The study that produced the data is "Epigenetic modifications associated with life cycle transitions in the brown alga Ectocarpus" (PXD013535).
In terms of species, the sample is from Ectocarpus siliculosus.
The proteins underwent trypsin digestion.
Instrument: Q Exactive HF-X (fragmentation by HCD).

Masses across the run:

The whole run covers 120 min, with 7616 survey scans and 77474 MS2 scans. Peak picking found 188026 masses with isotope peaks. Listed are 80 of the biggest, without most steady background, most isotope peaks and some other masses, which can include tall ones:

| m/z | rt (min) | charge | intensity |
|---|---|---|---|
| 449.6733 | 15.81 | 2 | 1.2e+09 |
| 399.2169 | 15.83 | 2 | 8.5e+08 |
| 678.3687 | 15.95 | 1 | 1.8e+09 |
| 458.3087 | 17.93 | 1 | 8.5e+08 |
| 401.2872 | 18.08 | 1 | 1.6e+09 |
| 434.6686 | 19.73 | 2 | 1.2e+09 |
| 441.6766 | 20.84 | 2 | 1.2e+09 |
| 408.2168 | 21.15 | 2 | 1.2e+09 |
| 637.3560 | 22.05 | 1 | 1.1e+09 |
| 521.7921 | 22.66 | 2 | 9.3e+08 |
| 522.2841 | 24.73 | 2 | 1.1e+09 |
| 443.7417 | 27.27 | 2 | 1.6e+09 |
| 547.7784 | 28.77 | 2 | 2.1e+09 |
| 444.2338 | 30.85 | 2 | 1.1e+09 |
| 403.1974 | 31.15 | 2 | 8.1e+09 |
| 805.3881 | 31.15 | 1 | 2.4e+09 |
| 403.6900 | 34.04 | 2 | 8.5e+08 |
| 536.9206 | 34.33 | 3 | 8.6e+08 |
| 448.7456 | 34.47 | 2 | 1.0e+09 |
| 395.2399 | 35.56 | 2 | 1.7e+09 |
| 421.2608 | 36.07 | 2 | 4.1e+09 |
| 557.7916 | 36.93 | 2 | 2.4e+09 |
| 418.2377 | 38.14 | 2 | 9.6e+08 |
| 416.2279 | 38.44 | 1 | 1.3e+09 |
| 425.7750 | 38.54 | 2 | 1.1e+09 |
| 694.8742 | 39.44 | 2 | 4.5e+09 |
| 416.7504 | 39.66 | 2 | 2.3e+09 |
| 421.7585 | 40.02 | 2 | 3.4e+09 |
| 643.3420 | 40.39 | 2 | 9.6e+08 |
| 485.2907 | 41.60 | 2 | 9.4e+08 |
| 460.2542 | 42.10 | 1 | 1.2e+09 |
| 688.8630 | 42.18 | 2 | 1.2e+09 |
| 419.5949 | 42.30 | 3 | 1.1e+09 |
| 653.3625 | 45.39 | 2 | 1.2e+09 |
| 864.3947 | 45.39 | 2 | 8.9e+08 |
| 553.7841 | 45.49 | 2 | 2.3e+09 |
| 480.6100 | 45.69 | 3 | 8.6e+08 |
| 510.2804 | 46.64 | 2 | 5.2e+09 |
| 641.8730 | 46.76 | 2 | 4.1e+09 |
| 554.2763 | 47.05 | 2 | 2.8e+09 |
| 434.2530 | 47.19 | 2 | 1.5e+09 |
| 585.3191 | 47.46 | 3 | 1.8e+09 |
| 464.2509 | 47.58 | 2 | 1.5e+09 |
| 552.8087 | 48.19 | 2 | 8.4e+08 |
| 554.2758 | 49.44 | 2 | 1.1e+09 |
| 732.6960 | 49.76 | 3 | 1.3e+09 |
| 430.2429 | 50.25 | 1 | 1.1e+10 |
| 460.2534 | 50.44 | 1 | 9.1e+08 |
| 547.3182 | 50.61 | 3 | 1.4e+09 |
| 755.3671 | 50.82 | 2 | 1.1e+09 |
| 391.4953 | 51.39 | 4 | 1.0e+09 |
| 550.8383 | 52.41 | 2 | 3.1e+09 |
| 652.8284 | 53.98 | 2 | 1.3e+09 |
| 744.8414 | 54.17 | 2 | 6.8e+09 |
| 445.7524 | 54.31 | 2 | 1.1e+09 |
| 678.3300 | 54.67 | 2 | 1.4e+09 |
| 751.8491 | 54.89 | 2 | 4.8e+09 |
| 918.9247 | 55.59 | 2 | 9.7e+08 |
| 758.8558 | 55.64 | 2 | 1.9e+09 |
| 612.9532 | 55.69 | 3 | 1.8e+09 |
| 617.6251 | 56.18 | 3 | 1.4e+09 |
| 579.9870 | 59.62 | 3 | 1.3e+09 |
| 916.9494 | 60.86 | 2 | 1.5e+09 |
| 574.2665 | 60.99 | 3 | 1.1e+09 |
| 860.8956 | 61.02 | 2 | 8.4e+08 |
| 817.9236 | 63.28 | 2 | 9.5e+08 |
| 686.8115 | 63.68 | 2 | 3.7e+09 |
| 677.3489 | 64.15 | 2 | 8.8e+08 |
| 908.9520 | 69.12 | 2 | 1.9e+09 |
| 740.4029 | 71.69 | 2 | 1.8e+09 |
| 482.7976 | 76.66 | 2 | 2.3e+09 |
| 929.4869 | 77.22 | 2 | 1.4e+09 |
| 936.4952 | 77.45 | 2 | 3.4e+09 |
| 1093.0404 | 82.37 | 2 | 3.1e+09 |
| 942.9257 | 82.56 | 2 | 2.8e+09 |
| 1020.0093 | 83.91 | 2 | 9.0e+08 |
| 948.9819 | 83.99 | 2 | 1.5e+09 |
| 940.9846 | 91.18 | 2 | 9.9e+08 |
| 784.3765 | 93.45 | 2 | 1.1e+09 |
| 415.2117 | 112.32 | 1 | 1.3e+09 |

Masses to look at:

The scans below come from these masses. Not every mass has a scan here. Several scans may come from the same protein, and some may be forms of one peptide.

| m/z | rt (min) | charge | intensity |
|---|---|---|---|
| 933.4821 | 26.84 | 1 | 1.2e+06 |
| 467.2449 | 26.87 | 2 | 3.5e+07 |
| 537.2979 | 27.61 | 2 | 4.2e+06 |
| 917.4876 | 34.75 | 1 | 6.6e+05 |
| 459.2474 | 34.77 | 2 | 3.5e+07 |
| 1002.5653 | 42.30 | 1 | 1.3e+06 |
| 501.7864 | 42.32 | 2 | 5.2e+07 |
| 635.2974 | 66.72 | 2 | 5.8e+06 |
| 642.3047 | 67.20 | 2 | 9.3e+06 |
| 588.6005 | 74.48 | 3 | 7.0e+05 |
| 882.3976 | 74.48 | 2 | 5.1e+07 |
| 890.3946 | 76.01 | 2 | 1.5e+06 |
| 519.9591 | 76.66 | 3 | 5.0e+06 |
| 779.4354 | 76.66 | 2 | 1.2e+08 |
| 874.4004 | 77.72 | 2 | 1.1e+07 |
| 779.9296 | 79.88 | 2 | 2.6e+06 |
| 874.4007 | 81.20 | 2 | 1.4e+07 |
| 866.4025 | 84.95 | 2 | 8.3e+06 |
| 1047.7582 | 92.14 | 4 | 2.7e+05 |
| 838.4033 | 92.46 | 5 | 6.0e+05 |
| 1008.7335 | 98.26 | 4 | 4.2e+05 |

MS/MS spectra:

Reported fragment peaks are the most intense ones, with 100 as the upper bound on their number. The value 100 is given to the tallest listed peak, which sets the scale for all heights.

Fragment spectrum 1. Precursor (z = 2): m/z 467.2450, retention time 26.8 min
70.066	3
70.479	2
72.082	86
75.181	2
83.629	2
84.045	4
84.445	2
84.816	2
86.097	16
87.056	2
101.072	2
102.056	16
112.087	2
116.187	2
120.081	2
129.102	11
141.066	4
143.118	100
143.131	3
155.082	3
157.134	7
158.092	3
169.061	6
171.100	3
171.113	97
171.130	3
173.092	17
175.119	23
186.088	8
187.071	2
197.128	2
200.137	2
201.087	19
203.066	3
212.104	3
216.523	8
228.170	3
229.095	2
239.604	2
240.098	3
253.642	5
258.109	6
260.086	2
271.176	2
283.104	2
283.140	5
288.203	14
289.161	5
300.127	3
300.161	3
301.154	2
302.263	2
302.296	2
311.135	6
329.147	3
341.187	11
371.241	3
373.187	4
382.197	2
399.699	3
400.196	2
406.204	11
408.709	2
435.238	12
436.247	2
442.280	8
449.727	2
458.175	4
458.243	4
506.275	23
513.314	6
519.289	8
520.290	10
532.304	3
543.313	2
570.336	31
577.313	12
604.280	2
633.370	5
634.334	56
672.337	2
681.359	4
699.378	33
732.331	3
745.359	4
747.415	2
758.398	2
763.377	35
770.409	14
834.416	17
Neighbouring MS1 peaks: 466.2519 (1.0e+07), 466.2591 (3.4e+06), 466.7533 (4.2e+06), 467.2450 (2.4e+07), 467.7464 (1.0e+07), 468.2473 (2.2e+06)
Peptide call: VAEGAAM(+15.99)LR 0.99
Matched peaks:
143.118  a2
171.113  b2
72.082  V immonium
634.334  y6
763.377  y7
699.378  y7-64
570.336  y6-64
175.119  y1
506.275  y4
201.087  int(AE)
834.416  y8
173.092  int(AE-28)
86.097  L/I immonium
102.056  E immonium
288.203  y2
435.238  y3
577.313  y5
442.280  y4-64
258.109  int(AEG)
513.314  y5-64
169.061  int(EG-18)
289.161  y5(2+)
253.642  y4(2+)
373.187  y7-18(2+)
458.243  precursor-18(2+)
84.045  E-18 immonium
329.147  int(AEGA)
371.241  y3-64
240.098  int(AEG-18)
158.092  y1-17
187.071  int(EG)
112.087  R-17 immonium
271.176  y2-17
408.709  y8-18(2+)
382.197  y7(2+)

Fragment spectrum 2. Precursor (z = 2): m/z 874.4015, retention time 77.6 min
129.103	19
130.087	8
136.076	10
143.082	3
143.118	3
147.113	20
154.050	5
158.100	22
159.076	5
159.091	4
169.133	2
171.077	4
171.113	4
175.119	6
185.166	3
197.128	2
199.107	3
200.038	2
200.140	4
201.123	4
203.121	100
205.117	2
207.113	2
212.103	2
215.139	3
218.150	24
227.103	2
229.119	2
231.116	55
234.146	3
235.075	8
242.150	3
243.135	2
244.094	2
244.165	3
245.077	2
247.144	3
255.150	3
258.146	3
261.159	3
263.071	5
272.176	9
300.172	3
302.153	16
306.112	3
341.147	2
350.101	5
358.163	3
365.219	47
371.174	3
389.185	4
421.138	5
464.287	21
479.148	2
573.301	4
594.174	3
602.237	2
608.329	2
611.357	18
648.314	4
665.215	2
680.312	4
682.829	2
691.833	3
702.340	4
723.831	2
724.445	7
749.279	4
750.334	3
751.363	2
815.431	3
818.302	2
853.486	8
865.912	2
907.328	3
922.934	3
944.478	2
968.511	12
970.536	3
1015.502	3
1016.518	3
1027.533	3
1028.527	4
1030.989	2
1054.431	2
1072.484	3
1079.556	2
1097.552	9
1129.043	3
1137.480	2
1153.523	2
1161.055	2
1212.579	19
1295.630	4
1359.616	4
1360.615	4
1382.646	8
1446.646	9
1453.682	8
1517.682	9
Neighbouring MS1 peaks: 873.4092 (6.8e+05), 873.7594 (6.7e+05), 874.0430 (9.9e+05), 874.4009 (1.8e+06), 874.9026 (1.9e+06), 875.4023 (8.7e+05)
Peptide call: MVASM(+15.99)DEDELFVFAK 0.99
Matched peaks:
203.121  a2
231.116  b2
365.219  y3
218.150  y2
464.287  y4
147.113  y1
1212.579  y10
129.103  y1-18
611.357  y5
302.153  b3
968.511  y8
1097.552  y9
1517.682  y13
1446.646  y12
853.486  y7
1453.682  y13-64
130.087  y1-17
1382.646  y12-64
235.075  int(SM(+15.99))
724.445  y6
421.138  int(ASM(+15.99)D)
350.101  int(SM(+15.99)D)
159.076  int(AS)
263.071  int(M(+15.99)D)
171.113  int(VA)
201.123  y2-17
200.140  y2-18
389.185  b4
1360.615  y11 iso1
1359.616  y11
680.312  y11(2+)
648.314  y11-64(2+)
371.174  b4-18
691.833  y12-64(2+)
750.334  y13-18(2+)
215.139  int(EL-28)
358.163  int(DEL)
247.144  int(FV)
261.159  int(LF)
143.118  int(VA-28)
306.112  int(ASM(+15.99))
258.146  int(VAS)
243.135  int(EL)
723.831  y12(2+)
479.148  int(SM(+15.99)DE)
245.077  int(DE)

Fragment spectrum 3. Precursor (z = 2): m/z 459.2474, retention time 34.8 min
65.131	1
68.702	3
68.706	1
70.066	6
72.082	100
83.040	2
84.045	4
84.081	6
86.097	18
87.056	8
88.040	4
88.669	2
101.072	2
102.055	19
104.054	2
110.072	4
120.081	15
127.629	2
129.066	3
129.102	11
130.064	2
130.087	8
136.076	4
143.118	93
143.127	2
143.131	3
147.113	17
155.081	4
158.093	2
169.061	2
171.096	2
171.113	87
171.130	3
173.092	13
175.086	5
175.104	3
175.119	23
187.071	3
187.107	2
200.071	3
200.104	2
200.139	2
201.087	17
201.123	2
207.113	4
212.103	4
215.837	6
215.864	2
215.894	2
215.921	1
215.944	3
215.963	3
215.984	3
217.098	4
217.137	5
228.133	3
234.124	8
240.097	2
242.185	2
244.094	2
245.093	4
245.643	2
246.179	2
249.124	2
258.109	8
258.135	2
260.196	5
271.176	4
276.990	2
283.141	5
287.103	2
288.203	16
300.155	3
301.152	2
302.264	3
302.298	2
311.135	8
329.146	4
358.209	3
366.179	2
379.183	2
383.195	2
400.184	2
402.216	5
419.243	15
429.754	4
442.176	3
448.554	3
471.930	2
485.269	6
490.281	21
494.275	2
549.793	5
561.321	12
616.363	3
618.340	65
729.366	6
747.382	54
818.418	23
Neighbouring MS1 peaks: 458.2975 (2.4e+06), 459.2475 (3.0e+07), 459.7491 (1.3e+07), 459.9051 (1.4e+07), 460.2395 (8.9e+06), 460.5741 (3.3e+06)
Compared with scan 1, the neutral mass is about 16.00 Da lighter. Shared peaks include scan 1's b2, y1 and y2. Moved by the same mass, divided by the ion's charge: scan 1's y3 to 419.243, y4 to 490.281, y4(2+) to 245.643, y5 to 561.321, y6 to 618.340.
Peptide call: VAEGAAMLR 0.99
Matched peaks:
72.082  V immonium
143.118  a2
171.113  b2
618.340  y6
747.382  y7
175.119  y1
818.418  y8
490.281  y4
102.055  E immonium
86.097  L/I immonium
201.087  int(AE)
288.203  y2
419.243  y3
173.092  int(AE-28)
561.321  y5
258.109  int(AEG)
729.366  y7-18
402.216  y3-17
84.045  E-18 immonium
271.176  y2-17
329.146  int(AEGA)
300.155  b3
187.071  int(EG)
129.066  int(GA)
245.643  y4(2+)
240.097  int(AEG-18)
104.054  M immonium
101.072  int(GA-28)
158.093  y1-17
169.061  int(EG-18)
200.104  int(GAA)

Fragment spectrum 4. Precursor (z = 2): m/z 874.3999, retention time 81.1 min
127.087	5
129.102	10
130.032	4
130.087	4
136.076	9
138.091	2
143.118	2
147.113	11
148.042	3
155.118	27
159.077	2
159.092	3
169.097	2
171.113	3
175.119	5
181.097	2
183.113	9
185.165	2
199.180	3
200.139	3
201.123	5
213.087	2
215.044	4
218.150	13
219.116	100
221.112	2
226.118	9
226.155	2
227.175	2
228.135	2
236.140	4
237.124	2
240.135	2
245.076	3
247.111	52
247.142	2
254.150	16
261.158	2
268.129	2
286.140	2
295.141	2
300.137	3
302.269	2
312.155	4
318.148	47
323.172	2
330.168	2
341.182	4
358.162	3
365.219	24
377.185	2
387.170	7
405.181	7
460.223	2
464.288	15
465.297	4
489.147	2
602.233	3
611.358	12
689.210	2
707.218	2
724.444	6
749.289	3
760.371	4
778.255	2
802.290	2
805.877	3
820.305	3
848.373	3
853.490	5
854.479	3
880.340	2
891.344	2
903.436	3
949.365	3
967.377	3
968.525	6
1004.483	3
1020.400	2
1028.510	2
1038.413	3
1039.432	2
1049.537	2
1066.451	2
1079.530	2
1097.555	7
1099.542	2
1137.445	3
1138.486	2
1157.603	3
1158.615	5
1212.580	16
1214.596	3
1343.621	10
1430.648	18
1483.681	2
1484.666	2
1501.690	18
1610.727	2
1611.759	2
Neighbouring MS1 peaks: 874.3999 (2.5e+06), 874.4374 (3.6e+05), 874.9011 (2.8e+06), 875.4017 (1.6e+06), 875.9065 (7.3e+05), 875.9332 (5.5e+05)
The same precursor as scan 2, but 3 min later. A modification may sit on another residue here, which would move the fragments between the two sites. Recurring here: that scan's y2, y3, y4, y5, y6, y7, y9 and y10.
Peptide call: M(+15.99)VASMDEDELFVFAK 0.99
Matched peaks:
219.116  a2
247.111  b2
318.148  b3
365.219  y3
1501.690  y13
1430.648  y12
1212.580  y10
254.150  b3-64
464.288  y4
218.150  y2
611.358  y5
147.113  y1
129.102  y1-18
1343.621  y11
183.113  b2-64
405.181  b4
387.170  b4-18
1097.555  y9
724.444  y6
201.123  y2-17
853.490  y7
341.182  b4-64
130.087  y1-17
1137.445  b10
245.076  int(DE)
300.137  b3-18
200.139  y2-18
358.162  int(DEL)
171.113  int(VA)
159.077  int(AS)
247.142  int(FV)
1484.666  y13-17
1483.681  y13-18
377.185  a4
261.158  int(LF)
143.118  int(VA-28)
489.147  int(DEDE)

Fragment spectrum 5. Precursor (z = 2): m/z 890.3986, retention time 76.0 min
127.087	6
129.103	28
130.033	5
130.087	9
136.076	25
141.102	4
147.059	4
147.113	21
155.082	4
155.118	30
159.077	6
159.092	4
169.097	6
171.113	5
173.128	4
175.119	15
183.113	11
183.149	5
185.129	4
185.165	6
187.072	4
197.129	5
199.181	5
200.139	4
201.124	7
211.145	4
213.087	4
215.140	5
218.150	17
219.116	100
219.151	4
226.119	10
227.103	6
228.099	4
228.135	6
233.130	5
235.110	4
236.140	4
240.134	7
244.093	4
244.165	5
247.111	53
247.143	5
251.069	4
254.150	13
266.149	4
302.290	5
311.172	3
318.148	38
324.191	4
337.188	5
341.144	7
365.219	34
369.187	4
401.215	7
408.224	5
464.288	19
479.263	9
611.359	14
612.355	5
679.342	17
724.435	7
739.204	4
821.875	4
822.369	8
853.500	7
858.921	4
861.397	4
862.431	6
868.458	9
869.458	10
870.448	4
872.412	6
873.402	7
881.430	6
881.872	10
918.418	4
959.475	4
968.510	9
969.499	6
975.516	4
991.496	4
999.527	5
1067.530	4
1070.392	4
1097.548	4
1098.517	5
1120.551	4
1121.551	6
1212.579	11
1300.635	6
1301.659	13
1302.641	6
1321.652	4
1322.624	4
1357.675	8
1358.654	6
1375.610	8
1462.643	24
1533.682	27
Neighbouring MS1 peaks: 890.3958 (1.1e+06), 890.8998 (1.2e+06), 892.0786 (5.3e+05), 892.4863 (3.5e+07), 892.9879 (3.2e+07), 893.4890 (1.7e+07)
Against scan 2, the neutral mass is about 31.99 Da heavier. Shared peaks include that scan's y2, y3, y4, y5, y6, y8, y9 and y10.
Peptide call: M(+15.99)VASM(+31.99)DEDELFVFAK 0.90
Matched peaks:
219.116  a2
247.111  b2
318.148  b3
365.219  y3
129.103  y1-18
1533.682  y13
1462.643  y12
147.113  y1
464.288  y4
218.150  y2
611.359  y5
254.150  b3-64
183.113  b2-64
1212.579  y10
130.087  y1-17
968.510  y8
1375.610  y11
201.124  y2-17
724.435  y6
159.077  int(AS)
247.143  int(FV)
171.113  int(VA)
1097.548  y9
200.139  y2-18
219.151  int(FV-28)
251.069  int(SM(+31.99))

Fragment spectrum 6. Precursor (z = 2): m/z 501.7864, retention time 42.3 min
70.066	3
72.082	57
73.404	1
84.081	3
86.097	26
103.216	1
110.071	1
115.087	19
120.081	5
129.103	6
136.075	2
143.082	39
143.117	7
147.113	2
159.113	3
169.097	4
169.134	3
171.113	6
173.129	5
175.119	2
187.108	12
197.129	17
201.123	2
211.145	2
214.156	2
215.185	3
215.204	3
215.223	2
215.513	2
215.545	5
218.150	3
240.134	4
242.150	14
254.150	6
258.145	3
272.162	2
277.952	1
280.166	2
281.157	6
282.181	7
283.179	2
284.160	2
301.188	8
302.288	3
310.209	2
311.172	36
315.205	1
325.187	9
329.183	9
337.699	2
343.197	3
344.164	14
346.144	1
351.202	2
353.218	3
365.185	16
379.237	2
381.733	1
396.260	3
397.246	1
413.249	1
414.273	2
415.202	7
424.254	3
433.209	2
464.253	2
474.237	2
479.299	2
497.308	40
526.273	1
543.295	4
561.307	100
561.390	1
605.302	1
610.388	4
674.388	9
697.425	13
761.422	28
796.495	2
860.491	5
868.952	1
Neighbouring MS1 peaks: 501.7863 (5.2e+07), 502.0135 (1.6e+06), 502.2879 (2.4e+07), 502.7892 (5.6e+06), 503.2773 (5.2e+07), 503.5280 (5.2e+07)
Peptide call: AAVSIPVM(+15.99)AK 0.99
Matched peaks:
561.307  y5
72.082  V immonium
497.308  y5-64
143.082  b2
311.172  b4-18
761.422  y7
86.097  L/I immonium
115.087  a2
197.129  int(PV)
365.185  y3
242.150  b3
344.164  int(PVM(+15.99))
697.425  y7-64
187.108  int(VS)
329.183  b4
674.388  y6
301.188  a4
143.117  int(AV-28)
415.202  int(PVM(+15.99)A)
129.103  y1-18
171.113  int(AV)
281.157  y5(2+)
860.491  y8
169.097  int(VS-18)
240.134  int(AVS-18)
610.388  y6-64
424.254  b5-18
159.113  int(VS-28)
258.145  int(AVS)
70.066  P immonium
218.150  y2
84.081  K-17 immonium
169.134  int(PV-28)
796.495  y8-64
201.123  y2-17
464.253  y4
211.145  int(IP)
147.113  y1
337.699  y6(2+)
214.156  a3
397.246  int(VSIP)

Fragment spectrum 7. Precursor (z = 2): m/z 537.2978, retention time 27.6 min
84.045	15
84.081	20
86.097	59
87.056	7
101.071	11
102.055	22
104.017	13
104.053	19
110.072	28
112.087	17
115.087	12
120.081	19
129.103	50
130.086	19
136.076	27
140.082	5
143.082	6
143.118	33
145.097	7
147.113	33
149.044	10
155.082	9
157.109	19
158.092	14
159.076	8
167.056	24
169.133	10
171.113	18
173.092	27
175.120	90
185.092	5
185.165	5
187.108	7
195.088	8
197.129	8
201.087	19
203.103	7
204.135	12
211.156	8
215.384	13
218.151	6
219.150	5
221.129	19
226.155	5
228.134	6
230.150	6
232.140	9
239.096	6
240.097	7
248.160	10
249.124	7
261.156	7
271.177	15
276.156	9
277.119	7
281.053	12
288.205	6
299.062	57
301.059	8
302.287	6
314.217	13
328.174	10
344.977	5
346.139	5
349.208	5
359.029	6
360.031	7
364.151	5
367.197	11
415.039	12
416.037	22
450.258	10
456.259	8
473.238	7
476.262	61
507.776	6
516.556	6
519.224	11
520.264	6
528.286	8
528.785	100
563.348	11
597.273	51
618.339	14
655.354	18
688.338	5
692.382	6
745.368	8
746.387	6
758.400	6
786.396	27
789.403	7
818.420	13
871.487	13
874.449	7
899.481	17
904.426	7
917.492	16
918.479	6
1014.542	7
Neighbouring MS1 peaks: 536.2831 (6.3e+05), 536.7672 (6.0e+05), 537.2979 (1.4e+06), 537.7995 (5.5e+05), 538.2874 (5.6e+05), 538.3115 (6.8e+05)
Relative to scan 3, this peptide measures about 156.10 Da heavier. Shared peaks include scan 3's y1, y2, y6 and y8. Moved by the same mass: that scan's b3 to 456.259 (b4 here).
Peptide call: RVAEGAAMLR 0.99
Matched peaks:
528.785  precursor-17(2+)
175.120  y1
86.097  L/I immonium
786.396  b8
102.055  E immonium
104.053  M immonium
157.109  y1-18
655.354  b7
899.481  b9
112.087  R-17 immonium
917.492  y9
271.177  y2-17
84.045  E-18 immonium
618.339  y6
158.092  y1-17
871.487  a9
818.420  y8
456.259  b4
288.205  y2
758.400  a8

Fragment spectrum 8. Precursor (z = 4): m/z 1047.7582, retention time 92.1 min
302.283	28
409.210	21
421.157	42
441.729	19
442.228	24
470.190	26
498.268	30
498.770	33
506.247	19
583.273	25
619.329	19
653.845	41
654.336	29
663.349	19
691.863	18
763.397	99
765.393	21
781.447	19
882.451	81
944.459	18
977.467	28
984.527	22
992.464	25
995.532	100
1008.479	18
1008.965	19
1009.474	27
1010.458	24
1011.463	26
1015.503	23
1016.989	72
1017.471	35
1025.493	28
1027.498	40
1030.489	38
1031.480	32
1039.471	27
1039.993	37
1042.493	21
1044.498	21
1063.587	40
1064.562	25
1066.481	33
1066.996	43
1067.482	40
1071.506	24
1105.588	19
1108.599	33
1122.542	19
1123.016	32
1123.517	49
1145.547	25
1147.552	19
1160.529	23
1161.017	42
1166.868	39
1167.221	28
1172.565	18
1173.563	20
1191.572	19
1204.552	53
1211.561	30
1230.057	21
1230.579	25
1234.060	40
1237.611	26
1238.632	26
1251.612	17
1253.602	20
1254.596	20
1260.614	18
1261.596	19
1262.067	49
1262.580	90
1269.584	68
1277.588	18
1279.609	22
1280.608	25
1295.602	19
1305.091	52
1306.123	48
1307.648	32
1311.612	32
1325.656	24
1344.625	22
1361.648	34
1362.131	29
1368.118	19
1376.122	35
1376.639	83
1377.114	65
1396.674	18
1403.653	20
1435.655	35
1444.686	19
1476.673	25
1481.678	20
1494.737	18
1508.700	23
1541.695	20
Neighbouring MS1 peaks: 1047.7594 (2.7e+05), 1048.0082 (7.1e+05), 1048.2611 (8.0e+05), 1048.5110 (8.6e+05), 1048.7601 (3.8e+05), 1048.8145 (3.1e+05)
Peptide call: IGHFVEAQILESIEVDYIDESEVLTM(+15.99)ADEDNHINKR 0.90
Matched peaks:
995.532  b9
882.451  b8
1204.552  y20(2+)
1262.067  y21(2+)
1123.517  y9-17
653.845  b12-18(2+)
1376.122  y23(2+)
1108.599  b10
498.770  b9(2+) iso1
1066.481  y18(2+)
1311.612  y22(2+)
1123.016  y19(2+)
1307.648  b12-17
498.268  b9(2+)
1211.561  y10
654.336  b12-17(2+)
1025.493  y8
1009.474  y17(2+) iso1
1145.547  y29(3+)
442.228  int(EAQI)
1279.609  y22-64(2+)
441.729  b8(2+)
781.447  y6
1008.965  y17(2+)
1122.542  y9-18
619.329  b11(2+)
944.459  y16(2+)
1008.479  y8-17
1396.674  precursor(3+)

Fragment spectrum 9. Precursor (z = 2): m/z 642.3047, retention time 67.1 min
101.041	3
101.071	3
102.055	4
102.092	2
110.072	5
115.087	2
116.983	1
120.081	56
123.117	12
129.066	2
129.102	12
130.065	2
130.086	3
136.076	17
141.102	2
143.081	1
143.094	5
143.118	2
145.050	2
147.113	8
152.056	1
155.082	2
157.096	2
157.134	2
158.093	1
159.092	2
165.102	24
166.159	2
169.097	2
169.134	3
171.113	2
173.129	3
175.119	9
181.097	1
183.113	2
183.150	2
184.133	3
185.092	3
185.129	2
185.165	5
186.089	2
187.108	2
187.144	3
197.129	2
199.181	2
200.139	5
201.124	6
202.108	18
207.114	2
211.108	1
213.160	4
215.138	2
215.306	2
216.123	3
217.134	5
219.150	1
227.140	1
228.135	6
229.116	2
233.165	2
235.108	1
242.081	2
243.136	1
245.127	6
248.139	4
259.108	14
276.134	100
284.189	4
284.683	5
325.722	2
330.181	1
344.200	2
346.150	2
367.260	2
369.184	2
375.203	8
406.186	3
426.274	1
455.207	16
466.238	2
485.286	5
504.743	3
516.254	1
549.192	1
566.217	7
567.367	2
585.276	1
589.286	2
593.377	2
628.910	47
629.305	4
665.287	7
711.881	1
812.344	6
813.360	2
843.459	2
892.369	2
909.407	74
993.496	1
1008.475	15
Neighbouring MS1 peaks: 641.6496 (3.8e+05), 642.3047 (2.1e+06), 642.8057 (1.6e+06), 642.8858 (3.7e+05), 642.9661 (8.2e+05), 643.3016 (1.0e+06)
Peptide call: FQVPFVC(+57.02)GC(+71.04)R 0.75
Matched peaks:
276.134  b2
909.407  y7
120.081  F immonium
455.207  y7(2+)
1008.475  y8
259.108  b2-17
175.119  y1
375.203  b3
665.287  y5
566.217  y4
228.135  int(QV)
245.127  int(PF)
217.134  int(PF-28)
200.139  int(QV-28)
248.139  a2
169.134  int(VP-28)
101.071  Q immonium
504.743  y8(2+)
406.186  y3
197.129  int(VP)
549.192  y4-17
158.093  y1-17

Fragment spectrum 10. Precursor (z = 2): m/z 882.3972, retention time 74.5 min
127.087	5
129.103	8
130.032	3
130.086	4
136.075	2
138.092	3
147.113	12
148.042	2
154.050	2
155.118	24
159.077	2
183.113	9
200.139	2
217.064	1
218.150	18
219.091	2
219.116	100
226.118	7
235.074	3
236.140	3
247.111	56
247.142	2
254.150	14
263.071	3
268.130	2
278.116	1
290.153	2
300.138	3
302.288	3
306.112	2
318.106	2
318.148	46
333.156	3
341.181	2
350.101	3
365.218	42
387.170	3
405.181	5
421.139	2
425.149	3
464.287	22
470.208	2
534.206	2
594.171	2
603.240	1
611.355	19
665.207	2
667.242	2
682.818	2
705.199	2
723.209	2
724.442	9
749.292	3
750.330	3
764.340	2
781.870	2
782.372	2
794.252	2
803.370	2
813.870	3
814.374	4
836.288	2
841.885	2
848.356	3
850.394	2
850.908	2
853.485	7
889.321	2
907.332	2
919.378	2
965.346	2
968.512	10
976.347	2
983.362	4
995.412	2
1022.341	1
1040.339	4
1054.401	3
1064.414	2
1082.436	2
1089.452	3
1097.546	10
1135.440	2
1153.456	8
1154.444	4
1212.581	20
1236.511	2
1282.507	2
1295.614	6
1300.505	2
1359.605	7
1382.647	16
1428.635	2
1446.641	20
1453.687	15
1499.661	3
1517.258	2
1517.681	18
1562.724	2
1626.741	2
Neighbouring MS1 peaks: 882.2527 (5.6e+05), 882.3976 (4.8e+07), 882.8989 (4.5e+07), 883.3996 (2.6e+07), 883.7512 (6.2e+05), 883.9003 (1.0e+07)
Against scan 2, this peptide measures about 15.99 Da heavier. Shared peaks include that scan's y6, y7, y8, y9, y10, y11, y12 and y13. Moved by the same mass: that scan's b2 to 247.111, b3 to 318.148, b4 to 405.181.
Peptide call: M(+15.99)VASM(+15.99)DEDELFVFAK 0.99
Matched peaks:
219.116  a2
247.111  b2
318.148  b3
365.218  y3
464.287  y4
1212.581  y10
1446.641  y12
611.355  y5
218.150  y2
1517.681  y13
1382.647  y12-64
1453.687  y13-64
254.150  b3-64
147.113  y1
968.512  y8
1097.546  y9
183.113  b2-64
724.442  y6
129.103  y1-18
853.485  y7
1359.605  y11
1295.614  y11-64
405.181  b4
130.086  y1-17
350.101  int(SM(+15.99)D)
1499.661  y13-18
387.170  b4-18
300.138  b3-18
263.071  int(M(+15.99)D)
235.074  int(SM(+15.99))
1135.440  b10-18
1300.505  b11
667.242  b6
341.181  b4-64
247.142  int(FV)
421.139  int(ASM(+15.99)D)
850.394  precursor-64(2+)
200.139  y2-18
1428.635  y12-18
1236.511  b11-64
534.206  b5-18
306.112  int(ASM(+15.99))
159.077  int(AS)
1282.507  b11-18
290.153  a3
1022.341  b9-18
603.240  b6-64
217.064  int(SM(+15.99)-18)

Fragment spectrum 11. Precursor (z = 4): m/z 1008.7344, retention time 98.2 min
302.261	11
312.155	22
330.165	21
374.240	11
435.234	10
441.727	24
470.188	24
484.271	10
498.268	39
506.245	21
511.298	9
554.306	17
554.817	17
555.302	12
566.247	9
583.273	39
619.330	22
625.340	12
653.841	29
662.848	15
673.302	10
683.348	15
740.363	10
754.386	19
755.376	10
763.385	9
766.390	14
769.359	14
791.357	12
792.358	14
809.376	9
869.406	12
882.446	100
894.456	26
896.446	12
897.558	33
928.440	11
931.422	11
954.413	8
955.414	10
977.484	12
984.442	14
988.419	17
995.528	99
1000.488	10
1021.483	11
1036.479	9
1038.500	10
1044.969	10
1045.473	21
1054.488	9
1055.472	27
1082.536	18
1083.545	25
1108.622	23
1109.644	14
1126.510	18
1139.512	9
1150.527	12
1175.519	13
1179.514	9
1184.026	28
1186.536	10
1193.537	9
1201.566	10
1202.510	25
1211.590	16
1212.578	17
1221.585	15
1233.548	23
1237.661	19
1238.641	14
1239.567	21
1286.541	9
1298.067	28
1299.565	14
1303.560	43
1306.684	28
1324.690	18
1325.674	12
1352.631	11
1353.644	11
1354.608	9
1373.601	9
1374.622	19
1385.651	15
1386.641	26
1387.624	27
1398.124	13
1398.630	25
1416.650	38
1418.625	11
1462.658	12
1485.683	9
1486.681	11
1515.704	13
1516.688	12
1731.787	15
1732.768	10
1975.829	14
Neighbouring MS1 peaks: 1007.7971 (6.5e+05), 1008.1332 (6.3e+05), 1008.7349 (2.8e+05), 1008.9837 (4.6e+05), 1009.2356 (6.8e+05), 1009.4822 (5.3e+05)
Relative to scan 8, the neutral mass is about 156.10 Da lighter. Recurring here: scan 8's b8, b8(2+), b9, b9(2+), b10 and b11(2+). Shifted by that mass, divided by the ion's charge: that scan's y6 to 625.340 (y5 here), y8 to 869.406 (y7 here), y10 to 1055.472 (y9 here), y18(2+) to 988.419 (y17(2+) here), y19(2+) to 1044.969 (y18(2+) here).
Peptide call: IGHFVEAQILESIEVDYIDESEVLTM(+15.99)ADEDNHINK 0.99
Matched peaks:
882.446  b8
995.528  b9
1303.560  y11
498.268  b9(2+)
1416.650  y12
653.841  b12-18(2+)
1306.684  b12-18
1184.026  y20(2+)
1298.067  y22(2+)
1055.472  y9
1398.630  y12-18
1202.510  y10
441.727  b8(2+)
1108.622  b10
1233.548  y21(2+)
312.155  int(LES-18)
619.330  b11(2+)
1045.473  y18(2+) iso1
330.165  int(LES)
754.386  b7
1237.661  b11
1126.510  y19(2+)
1324.690  b12
554.306  b5
554.817  b10(2+)
988.419  y17(2+)
683.348  b6
1731.787  y15
662.848  b12(2+)
984.442  y8
1975.829  y17
1398.124  y24(2+)
1515.704  y13
1175.519  y20-17(2+)
1462.658  y25(2+)
869.406  y7
625.340  y5
374.240  y3
1044.969  y18(2+)
740.363  y6
511.298  y4
1354.608  y23(2+)
1286.541  y11-17

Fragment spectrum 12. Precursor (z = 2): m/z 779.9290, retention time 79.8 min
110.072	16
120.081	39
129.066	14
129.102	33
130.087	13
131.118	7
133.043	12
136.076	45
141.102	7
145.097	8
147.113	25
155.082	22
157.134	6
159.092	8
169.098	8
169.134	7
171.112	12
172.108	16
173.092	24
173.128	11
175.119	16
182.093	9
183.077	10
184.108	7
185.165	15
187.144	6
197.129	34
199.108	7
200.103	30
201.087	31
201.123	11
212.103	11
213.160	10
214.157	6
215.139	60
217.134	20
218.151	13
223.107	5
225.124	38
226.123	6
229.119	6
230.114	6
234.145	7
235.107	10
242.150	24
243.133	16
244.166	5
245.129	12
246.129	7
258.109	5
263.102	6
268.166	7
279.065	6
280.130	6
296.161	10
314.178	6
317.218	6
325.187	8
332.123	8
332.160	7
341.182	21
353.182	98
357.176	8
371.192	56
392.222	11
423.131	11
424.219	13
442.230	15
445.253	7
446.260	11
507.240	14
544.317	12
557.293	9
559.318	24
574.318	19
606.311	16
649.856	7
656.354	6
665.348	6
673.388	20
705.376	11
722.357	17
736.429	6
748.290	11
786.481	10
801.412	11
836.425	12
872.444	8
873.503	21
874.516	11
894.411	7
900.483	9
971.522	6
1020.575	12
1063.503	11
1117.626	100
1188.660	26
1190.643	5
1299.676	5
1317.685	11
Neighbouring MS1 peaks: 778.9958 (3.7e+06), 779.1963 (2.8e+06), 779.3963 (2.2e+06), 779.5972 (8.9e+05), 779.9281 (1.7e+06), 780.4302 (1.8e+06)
Peptide call: Q(+0.98)IQAPFSLVQEVAK 0.90 / QIQ(+0.98)APFSLVQEVAK 0.10
The peaks do not settle the modification site.
Matched peaks (best match):
1117.626  y10
353.182  b3-18
215.139  a2
371.192  b3
120.081  F immonium
225.124  b2-18
129.102  y1-18
200.103  int(QA)
1188.660  y11
147.113  y1
242.150  int(IQ)
559.318  y10(2+)
873.503  y8
673.388  y6
217.134  int(PF-28)
574.318  y5
243.133  b2
172.108  int(QA-28)
442.230  b4
185.165  int(LV-28)
218.151  y2
130.087  y1-17
424.219  b4-18
245.129  int(PF)
171.112  int(VA)
1020.575  y9
544.317  int(PFSLV)
201.123  y2-17
446.260  y4
213.160  int(LV)
235.107  int(FS)
786.481  y7
557.293  y5-17
169.098  int(AP)
357.176  int(VQE)
332.160  int(PFS)
649.856  y12-18(2+)
141.102  int(AP-28)
230.114  int(QE-28)
317.218  y3
229.119  int(EV)
656.354  y6-17
214.157  int(IQ-28)
258.109  int(QE)

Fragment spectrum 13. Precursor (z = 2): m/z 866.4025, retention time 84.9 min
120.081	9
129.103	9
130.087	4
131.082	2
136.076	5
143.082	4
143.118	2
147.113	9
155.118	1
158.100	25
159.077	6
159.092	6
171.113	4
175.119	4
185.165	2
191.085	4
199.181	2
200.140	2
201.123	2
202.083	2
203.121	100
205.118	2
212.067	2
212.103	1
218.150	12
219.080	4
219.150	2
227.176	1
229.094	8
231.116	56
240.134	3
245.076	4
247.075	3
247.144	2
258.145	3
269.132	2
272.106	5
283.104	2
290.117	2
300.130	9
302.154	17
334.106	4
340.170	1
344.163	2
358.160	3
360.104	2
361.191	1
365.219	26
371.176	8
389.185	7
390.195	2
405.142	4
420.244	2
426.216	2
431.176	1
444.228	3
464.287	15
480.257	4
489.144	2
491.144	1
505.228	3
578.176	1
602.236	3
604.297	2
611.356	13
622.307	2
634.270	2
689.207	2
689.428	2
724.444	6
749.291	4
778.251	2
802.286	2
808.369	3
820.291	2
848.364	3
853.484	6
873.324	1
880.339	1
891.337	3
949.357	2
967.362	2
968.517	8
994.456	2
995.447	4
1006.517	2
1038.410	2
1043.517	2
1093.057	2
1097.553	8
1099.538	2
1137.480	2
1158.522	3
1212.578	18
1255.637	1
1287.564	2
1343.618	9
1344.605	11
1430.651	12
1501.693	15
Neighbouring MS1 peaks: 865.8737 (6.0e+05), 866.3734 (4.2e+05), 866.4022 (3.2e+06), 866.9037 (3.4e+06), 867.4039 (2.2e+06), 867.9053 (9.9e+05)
Relative to scan 4, the neutral mass is about 15.99 Da lighter. Recurring here: scan 4's y5, y6, y7, y9, y10, y11, y12 and y13. Shifted by that mass: that scan's b2 to 231.116, b3 to 302.154, b4 to 389.185.
Peptide call: MVASMDEDELFVFAK 0.99
Matched peaks:
203.121  a2
231.116  b2
365.219  y3
1212.578  y10
302.154  b3
1501.693  y13
464.287  y4
611.356  y5
1430.651  y12
218.150  y2
1343.618  y11
129.103  y1-18
147.113  y1
120.081  F immonium
371.176  b4-18
968.517  y8
1097.553  y9
389.185  b4
853.484  y7
724.444  y6
159.077  int(AS)
272.106  int(ASM-18)
130.087  y1-17
245.076  int(DE)
219.080  int(SM)
171.113  int(VA)
405.142  int(ASMD)
191.085  int(SM-28)
334.106  int(SMD)
247.075  int(MD)
258.145  int(VAS)
358.160  int(DEL)
240.134  int(VAS-18)
505.228  int(DELF)
489.144  int(DEDE)
143.118  int(VA-28)
219.150  int(FV-28)
201.123  y2-17
200.140  y2-18
131.082  int(AS-28)
247.144  int(FV)
290.117  int(ASM)
360.104  int(DED)
491.144  int(MDED)
361.191  a4

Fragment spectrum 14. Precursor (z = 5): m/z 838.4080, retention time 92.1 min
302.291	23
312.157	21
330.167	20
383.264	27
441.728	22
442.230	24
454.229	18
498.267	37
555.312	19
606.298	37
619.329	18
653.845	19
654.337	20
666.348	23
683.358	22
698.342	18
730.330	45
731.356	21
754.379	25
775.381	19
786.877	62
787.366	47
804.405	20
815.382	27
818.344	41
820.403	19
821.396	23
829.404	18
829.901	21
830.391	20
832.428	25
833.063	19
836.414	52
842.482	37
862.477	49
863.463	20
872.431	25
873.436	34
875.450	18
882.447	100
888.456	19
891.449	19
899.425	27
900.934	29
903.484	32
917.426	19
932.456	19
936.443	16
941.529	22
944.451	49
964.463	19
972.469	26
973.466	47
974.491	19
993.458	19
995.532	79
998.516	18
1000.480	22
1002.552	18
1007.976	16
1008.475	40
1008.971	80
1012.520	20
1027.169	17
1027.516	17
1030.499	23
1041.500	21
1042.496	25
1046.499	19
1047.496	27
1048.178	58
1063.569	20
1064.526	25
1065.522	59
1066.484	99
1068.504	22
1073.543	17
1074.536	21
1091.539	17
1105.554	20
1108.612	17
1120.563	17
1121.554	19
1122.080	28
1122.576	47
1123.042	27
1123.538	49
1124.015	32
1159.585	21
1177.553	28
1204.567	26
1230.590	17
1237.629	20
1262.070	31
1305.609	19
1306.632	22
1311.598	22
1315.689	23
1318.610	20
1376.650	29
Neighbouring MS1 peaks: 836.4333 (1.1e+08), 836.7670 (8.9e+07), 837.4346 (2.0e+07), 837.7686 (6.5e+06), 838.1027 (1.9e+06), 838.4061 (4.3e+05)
The same neutral mass as scan 8, at another charge and at about the same time. The peaks in common include scan 8's b10, b11(2+), y16(2+), y17(2+), y18(2+), y20(2+), y21(2+) and y22(2+).
Peptide call: IGHFVEAQILESIEVDYIDESEVLTM(+15.99)ADEDNHINKR 0.99
Matched peaks:
882.447  b8
1066.484  y18(2+)
1008.971  y17(2+)
995.532  b9
786.877  y13(2+)
836.414  y14(2+)
944.451  y16(2+)
1123.538  y19(2+) iso1
730.330  y12(2+)
1008.475  y8-17
606.298  y10(2+)
498.267  b9(2+)
1262.070  y21(2+)
900.934  y15(2+)
1123.042  y19(2+)
1204.567  y20(2+)
754.379  b7
442.230  int(EAQI)
1311.598  y22(2+)
683.358  b6
441.728  b8(2+)
312.157  int(LES-18)
654.337  b12-17(2+)
330.167  int(LES)
653.845  b12-18(2+)
619.329  b11(2+)
1108.612  b10

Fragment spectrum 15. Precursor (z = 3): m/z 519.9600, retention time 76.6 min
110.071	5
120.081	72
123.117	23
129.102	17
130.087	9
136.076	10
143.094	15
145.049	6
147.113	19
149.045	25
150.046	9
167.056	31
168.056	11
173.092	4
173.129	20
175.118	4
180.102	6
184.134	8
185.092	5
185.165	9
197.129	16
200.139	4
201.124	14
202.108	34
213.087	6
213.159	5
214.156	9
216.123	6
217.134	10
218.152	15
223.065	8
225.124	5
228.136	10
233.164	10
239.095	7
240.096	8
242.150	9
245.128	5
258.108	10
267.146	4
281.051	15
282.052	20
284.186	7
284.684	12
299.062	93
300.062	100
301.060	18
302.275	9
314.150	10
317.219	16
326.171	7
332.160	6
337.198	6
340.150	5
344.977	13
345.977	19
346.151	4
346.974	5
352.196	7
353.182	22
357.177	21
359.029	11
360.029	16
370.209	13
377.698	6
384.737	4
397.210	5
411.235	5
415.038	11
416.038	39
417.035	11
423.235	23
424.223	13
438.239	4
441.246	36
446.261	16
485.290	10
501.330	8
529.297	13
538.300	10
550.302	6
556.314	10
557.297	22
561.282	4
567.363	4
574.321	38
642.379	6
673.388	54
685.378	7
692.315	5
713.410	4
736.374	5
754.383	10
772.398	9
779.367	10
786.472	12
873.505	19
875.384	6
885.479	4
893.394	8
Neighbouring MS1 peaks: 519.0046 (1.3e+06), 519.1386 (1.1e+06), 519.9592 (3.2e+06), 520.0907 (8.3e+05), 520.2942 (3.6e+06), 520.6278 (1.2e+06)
Against scan 12, this peptide measures about 0.99 Da lighter. Recurring here: scan 12's y1, y2, y3, y4, y5, y6, y7 and y8. Shifted by that mass: that scan's b2 to 242.150, b3 to 370.209, b4 to 441.246.
Peptide call: QIQAPFSLVQEVAK 0.99
Matched peaks:
120.081  F immonium
673.388  y6
574.321  y5
441.246  b4
423.235  b4-18
557.297  y5-17
353.182  b3-17
357.177  int(VQE)
147.113  y1
873.505  y8
129.102  y1-18
446.261  y4
317.219  y3
218.152  y2
201.124  y2-17
370.209  b3
424.223  b4-17
786.472  y7
538.300  b5
314.150  int(PFS-18)
754.383  b7-18
556.314  y5-18
214.156  a2
772.398  b7
130.087  y1-17
242.150  b2
352.196  b3-18
337.198  y6(2+)
332.160  int(PFS)
225.124  b2-17
200.139  y2-18
885.479  b8
384.737  y7-18(2+)

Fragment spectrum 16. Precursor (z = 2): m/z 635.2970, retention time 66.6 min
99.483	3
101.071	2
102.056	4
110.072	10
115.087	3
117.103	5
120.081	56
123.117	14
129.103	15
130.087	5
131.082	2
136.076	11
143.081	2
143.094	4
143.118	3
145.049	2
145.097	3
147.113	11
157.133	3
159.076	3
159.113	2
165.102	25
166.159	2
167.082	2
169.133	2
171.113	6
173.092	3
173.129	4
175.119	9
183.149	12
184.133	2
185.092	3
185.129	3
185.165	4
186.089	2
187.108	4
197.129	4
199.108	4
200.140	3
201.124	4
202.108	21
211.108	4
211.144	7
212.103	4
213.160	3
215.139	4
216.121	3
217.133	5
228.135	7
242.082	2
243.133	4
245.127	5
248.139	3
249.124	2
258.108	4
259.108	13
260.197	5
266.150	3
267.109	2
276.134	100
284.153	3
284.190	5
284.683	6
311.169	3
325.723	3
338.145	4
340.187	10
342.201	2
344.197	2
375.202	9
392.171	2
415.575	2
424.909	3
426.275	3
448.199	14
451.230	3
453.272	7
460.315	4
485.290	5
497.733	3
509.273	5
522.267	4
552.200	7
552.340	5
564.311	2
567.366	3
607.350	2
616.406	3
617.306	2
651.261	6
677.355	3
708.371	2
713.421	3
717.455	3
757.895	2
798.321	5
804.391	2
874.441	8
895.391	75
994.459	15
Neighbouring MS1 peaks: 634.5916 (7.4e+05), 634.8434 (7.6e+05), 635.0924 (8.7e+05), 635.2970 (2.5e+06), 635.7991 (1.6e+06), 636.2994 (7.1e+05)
Peptide call: FQVPFVC(+57.02)GC(+57.02)R 0.99
Matched peaks:
276.134  b2
895.391  y7
120.081  F immonium
994.459  y8
448.199  y7(2+)
259.108  b2-17
175.119  y1
375.202  b3
552.200  y4
228.135  int(QV)
217.133  int(PF-28)
245.127  int(PF)
197.129  int(VP)
200.140  int(QV-28)
497.733  y8(2+)
248.139  a2
101.071  Q immonium
169.133  int(VP-28)
344.197  int(VPF)
392.171  y3

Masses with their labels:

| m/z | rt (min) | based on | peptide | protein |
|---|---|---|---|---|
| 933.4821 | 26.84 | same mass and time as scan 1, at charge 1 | VAEGAAM(+15.99)LR | pyridoxal 5'-phosphate synthase (glutamine hydrolyzing) (D7FP46) |
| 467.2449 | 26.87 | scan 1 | VAEGAAM(+15.99)LR | pyridoxal 5'-phosphate synthase (glutamine hydrolyzing) (D7FP46) |
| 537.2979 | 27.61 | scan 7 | RVAEGAAMLR | pyridoxal 5'-phosphate synthase (glutamine hydrolyzing) (D7FP46) |
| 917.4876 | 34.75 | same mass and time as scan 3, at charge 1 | VAEGAAMLR | pyridoxal 5'-phosphate synthase (glutamine hydrolyzing) (D7FP46) |
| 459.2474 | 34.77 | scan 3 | VAEGAAMLR | pyridoxal 5'-phosphate synthase (glutamine hydrolyzing) (D7FP46) |
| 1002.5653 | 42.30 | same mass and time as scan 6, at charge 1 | AAVSIPVM(+15.99)AK | pyridoxal 5'-phosphate synthase (glutamine hydrolyzing) (D7FP46) |
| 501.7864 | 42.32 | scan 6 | AAVSIPVM(+15.99)AK | pyridoxal 5'-phosphate synthase (glutamine hydrolyzing) (D7FP46) |
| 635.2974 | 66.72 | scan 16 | FQVPFVC(+57.02)GC(+57.02)R | pyridoxal 5'-phosphate synthase (glutamine hydrolyzing) (D7FP46) |
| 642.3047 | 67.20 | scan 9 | FQVPFVC(+57.02)GC(+71.04)R (uncertain) | pyridoxal 5'-phosphate synthase (glutamine hydrolyzing) (D7FP46), if the peptide is right |
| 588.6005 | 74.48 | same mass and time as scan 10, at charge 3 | M(+15.99)VASM(+15.99)DEDELFVFAK | pyridoxal 5'-phosphate synthase (glutamine hydrolyzing) (D7FP46) |
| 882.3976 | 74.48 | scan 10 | M(+15.99)VASM(+15.99)DEDELFVFAK | pyridoxal 5'-phosphate synthase (glutamine hydrolyzing) (D7FP46) |
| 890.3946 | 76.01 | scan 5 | M(+15.99)VASM(+31.99)DEDELFVFAK | pyridoxal 5'-phosphate synthase (glutamine hydrolyzing) (D7FP46) |
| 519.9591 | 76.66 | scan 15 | QIQAPFSLVQEVAK | pyridoxal 5'-phosphate synthase (glutamine hydrolyzing) (D7FP46) |
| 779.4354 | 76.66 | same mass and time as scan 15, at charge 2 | QIQAPFSLVQEVAK | pyridoxal 5'-phosphate synthase (glutamine hydrolyzing) (D7FP46) |
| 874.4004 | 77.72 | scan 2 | MVASM(+15.99)DEDELFVFAK | pyridoxal 5'-phosphate synthase (glutamine hydrolyzing) (D7FP46) |
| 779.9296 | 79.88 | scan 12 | Q(+0.98)IQAPFSLVQEVAK (site uncertain) | pyridoxal 5'-phosphate synthase (glutamine hydrolyzing) (D7FP46) |
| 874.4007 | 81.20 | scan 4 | M(+15.99)VASMDEDELFVFAK | pyridoxal 5'-phosphate synthase (glutamine hydrolyzing) (D7FP46) |
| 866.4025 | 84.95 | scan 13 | MVASMDEDELFVFAK | pyridoxal 5'-phosphate synthase (glutamine hydrolyzing) (D7FP46) |
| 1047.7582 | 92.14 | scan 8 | IGHFVEAQILESIEVDYIDESEVLTM(+15.99)ADEDNHINKR | pyridoxal 5'-phosphate synthase (glutamine hydrolyzing) (D7FP46) |
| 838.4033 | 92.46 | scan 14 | IGHFVEAQILESIEVDYIDESEVLTM(+15.99)ADEDNHINKR | pyridoxal 5'-phosphate synthase (glutamine hydrolyzing) (D7FP46) |
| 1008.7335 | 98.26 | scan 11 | IGHFVEAQILESIEVDYIDESEVLTM(+15.99)ADEDNHINK | pyridoxal 5'-phosphate synthase (glutamine hydrolyzing) (D7FP46) |

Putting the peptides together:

- Scans 1, 2, 3, 4, 5, 6, 7, 8, 10, 11, 12, 13, 14, 15 and 16: 8 peptides of pyridoxal 5'-phosphate synthase (glutamine hydrolyzing) (Esi_0185_0038, D7FP46). These scans cover residues 66-75, 78-113, 115-124, 132-141 and 167-195 of its 315 residues. Scan 9 may belong here too.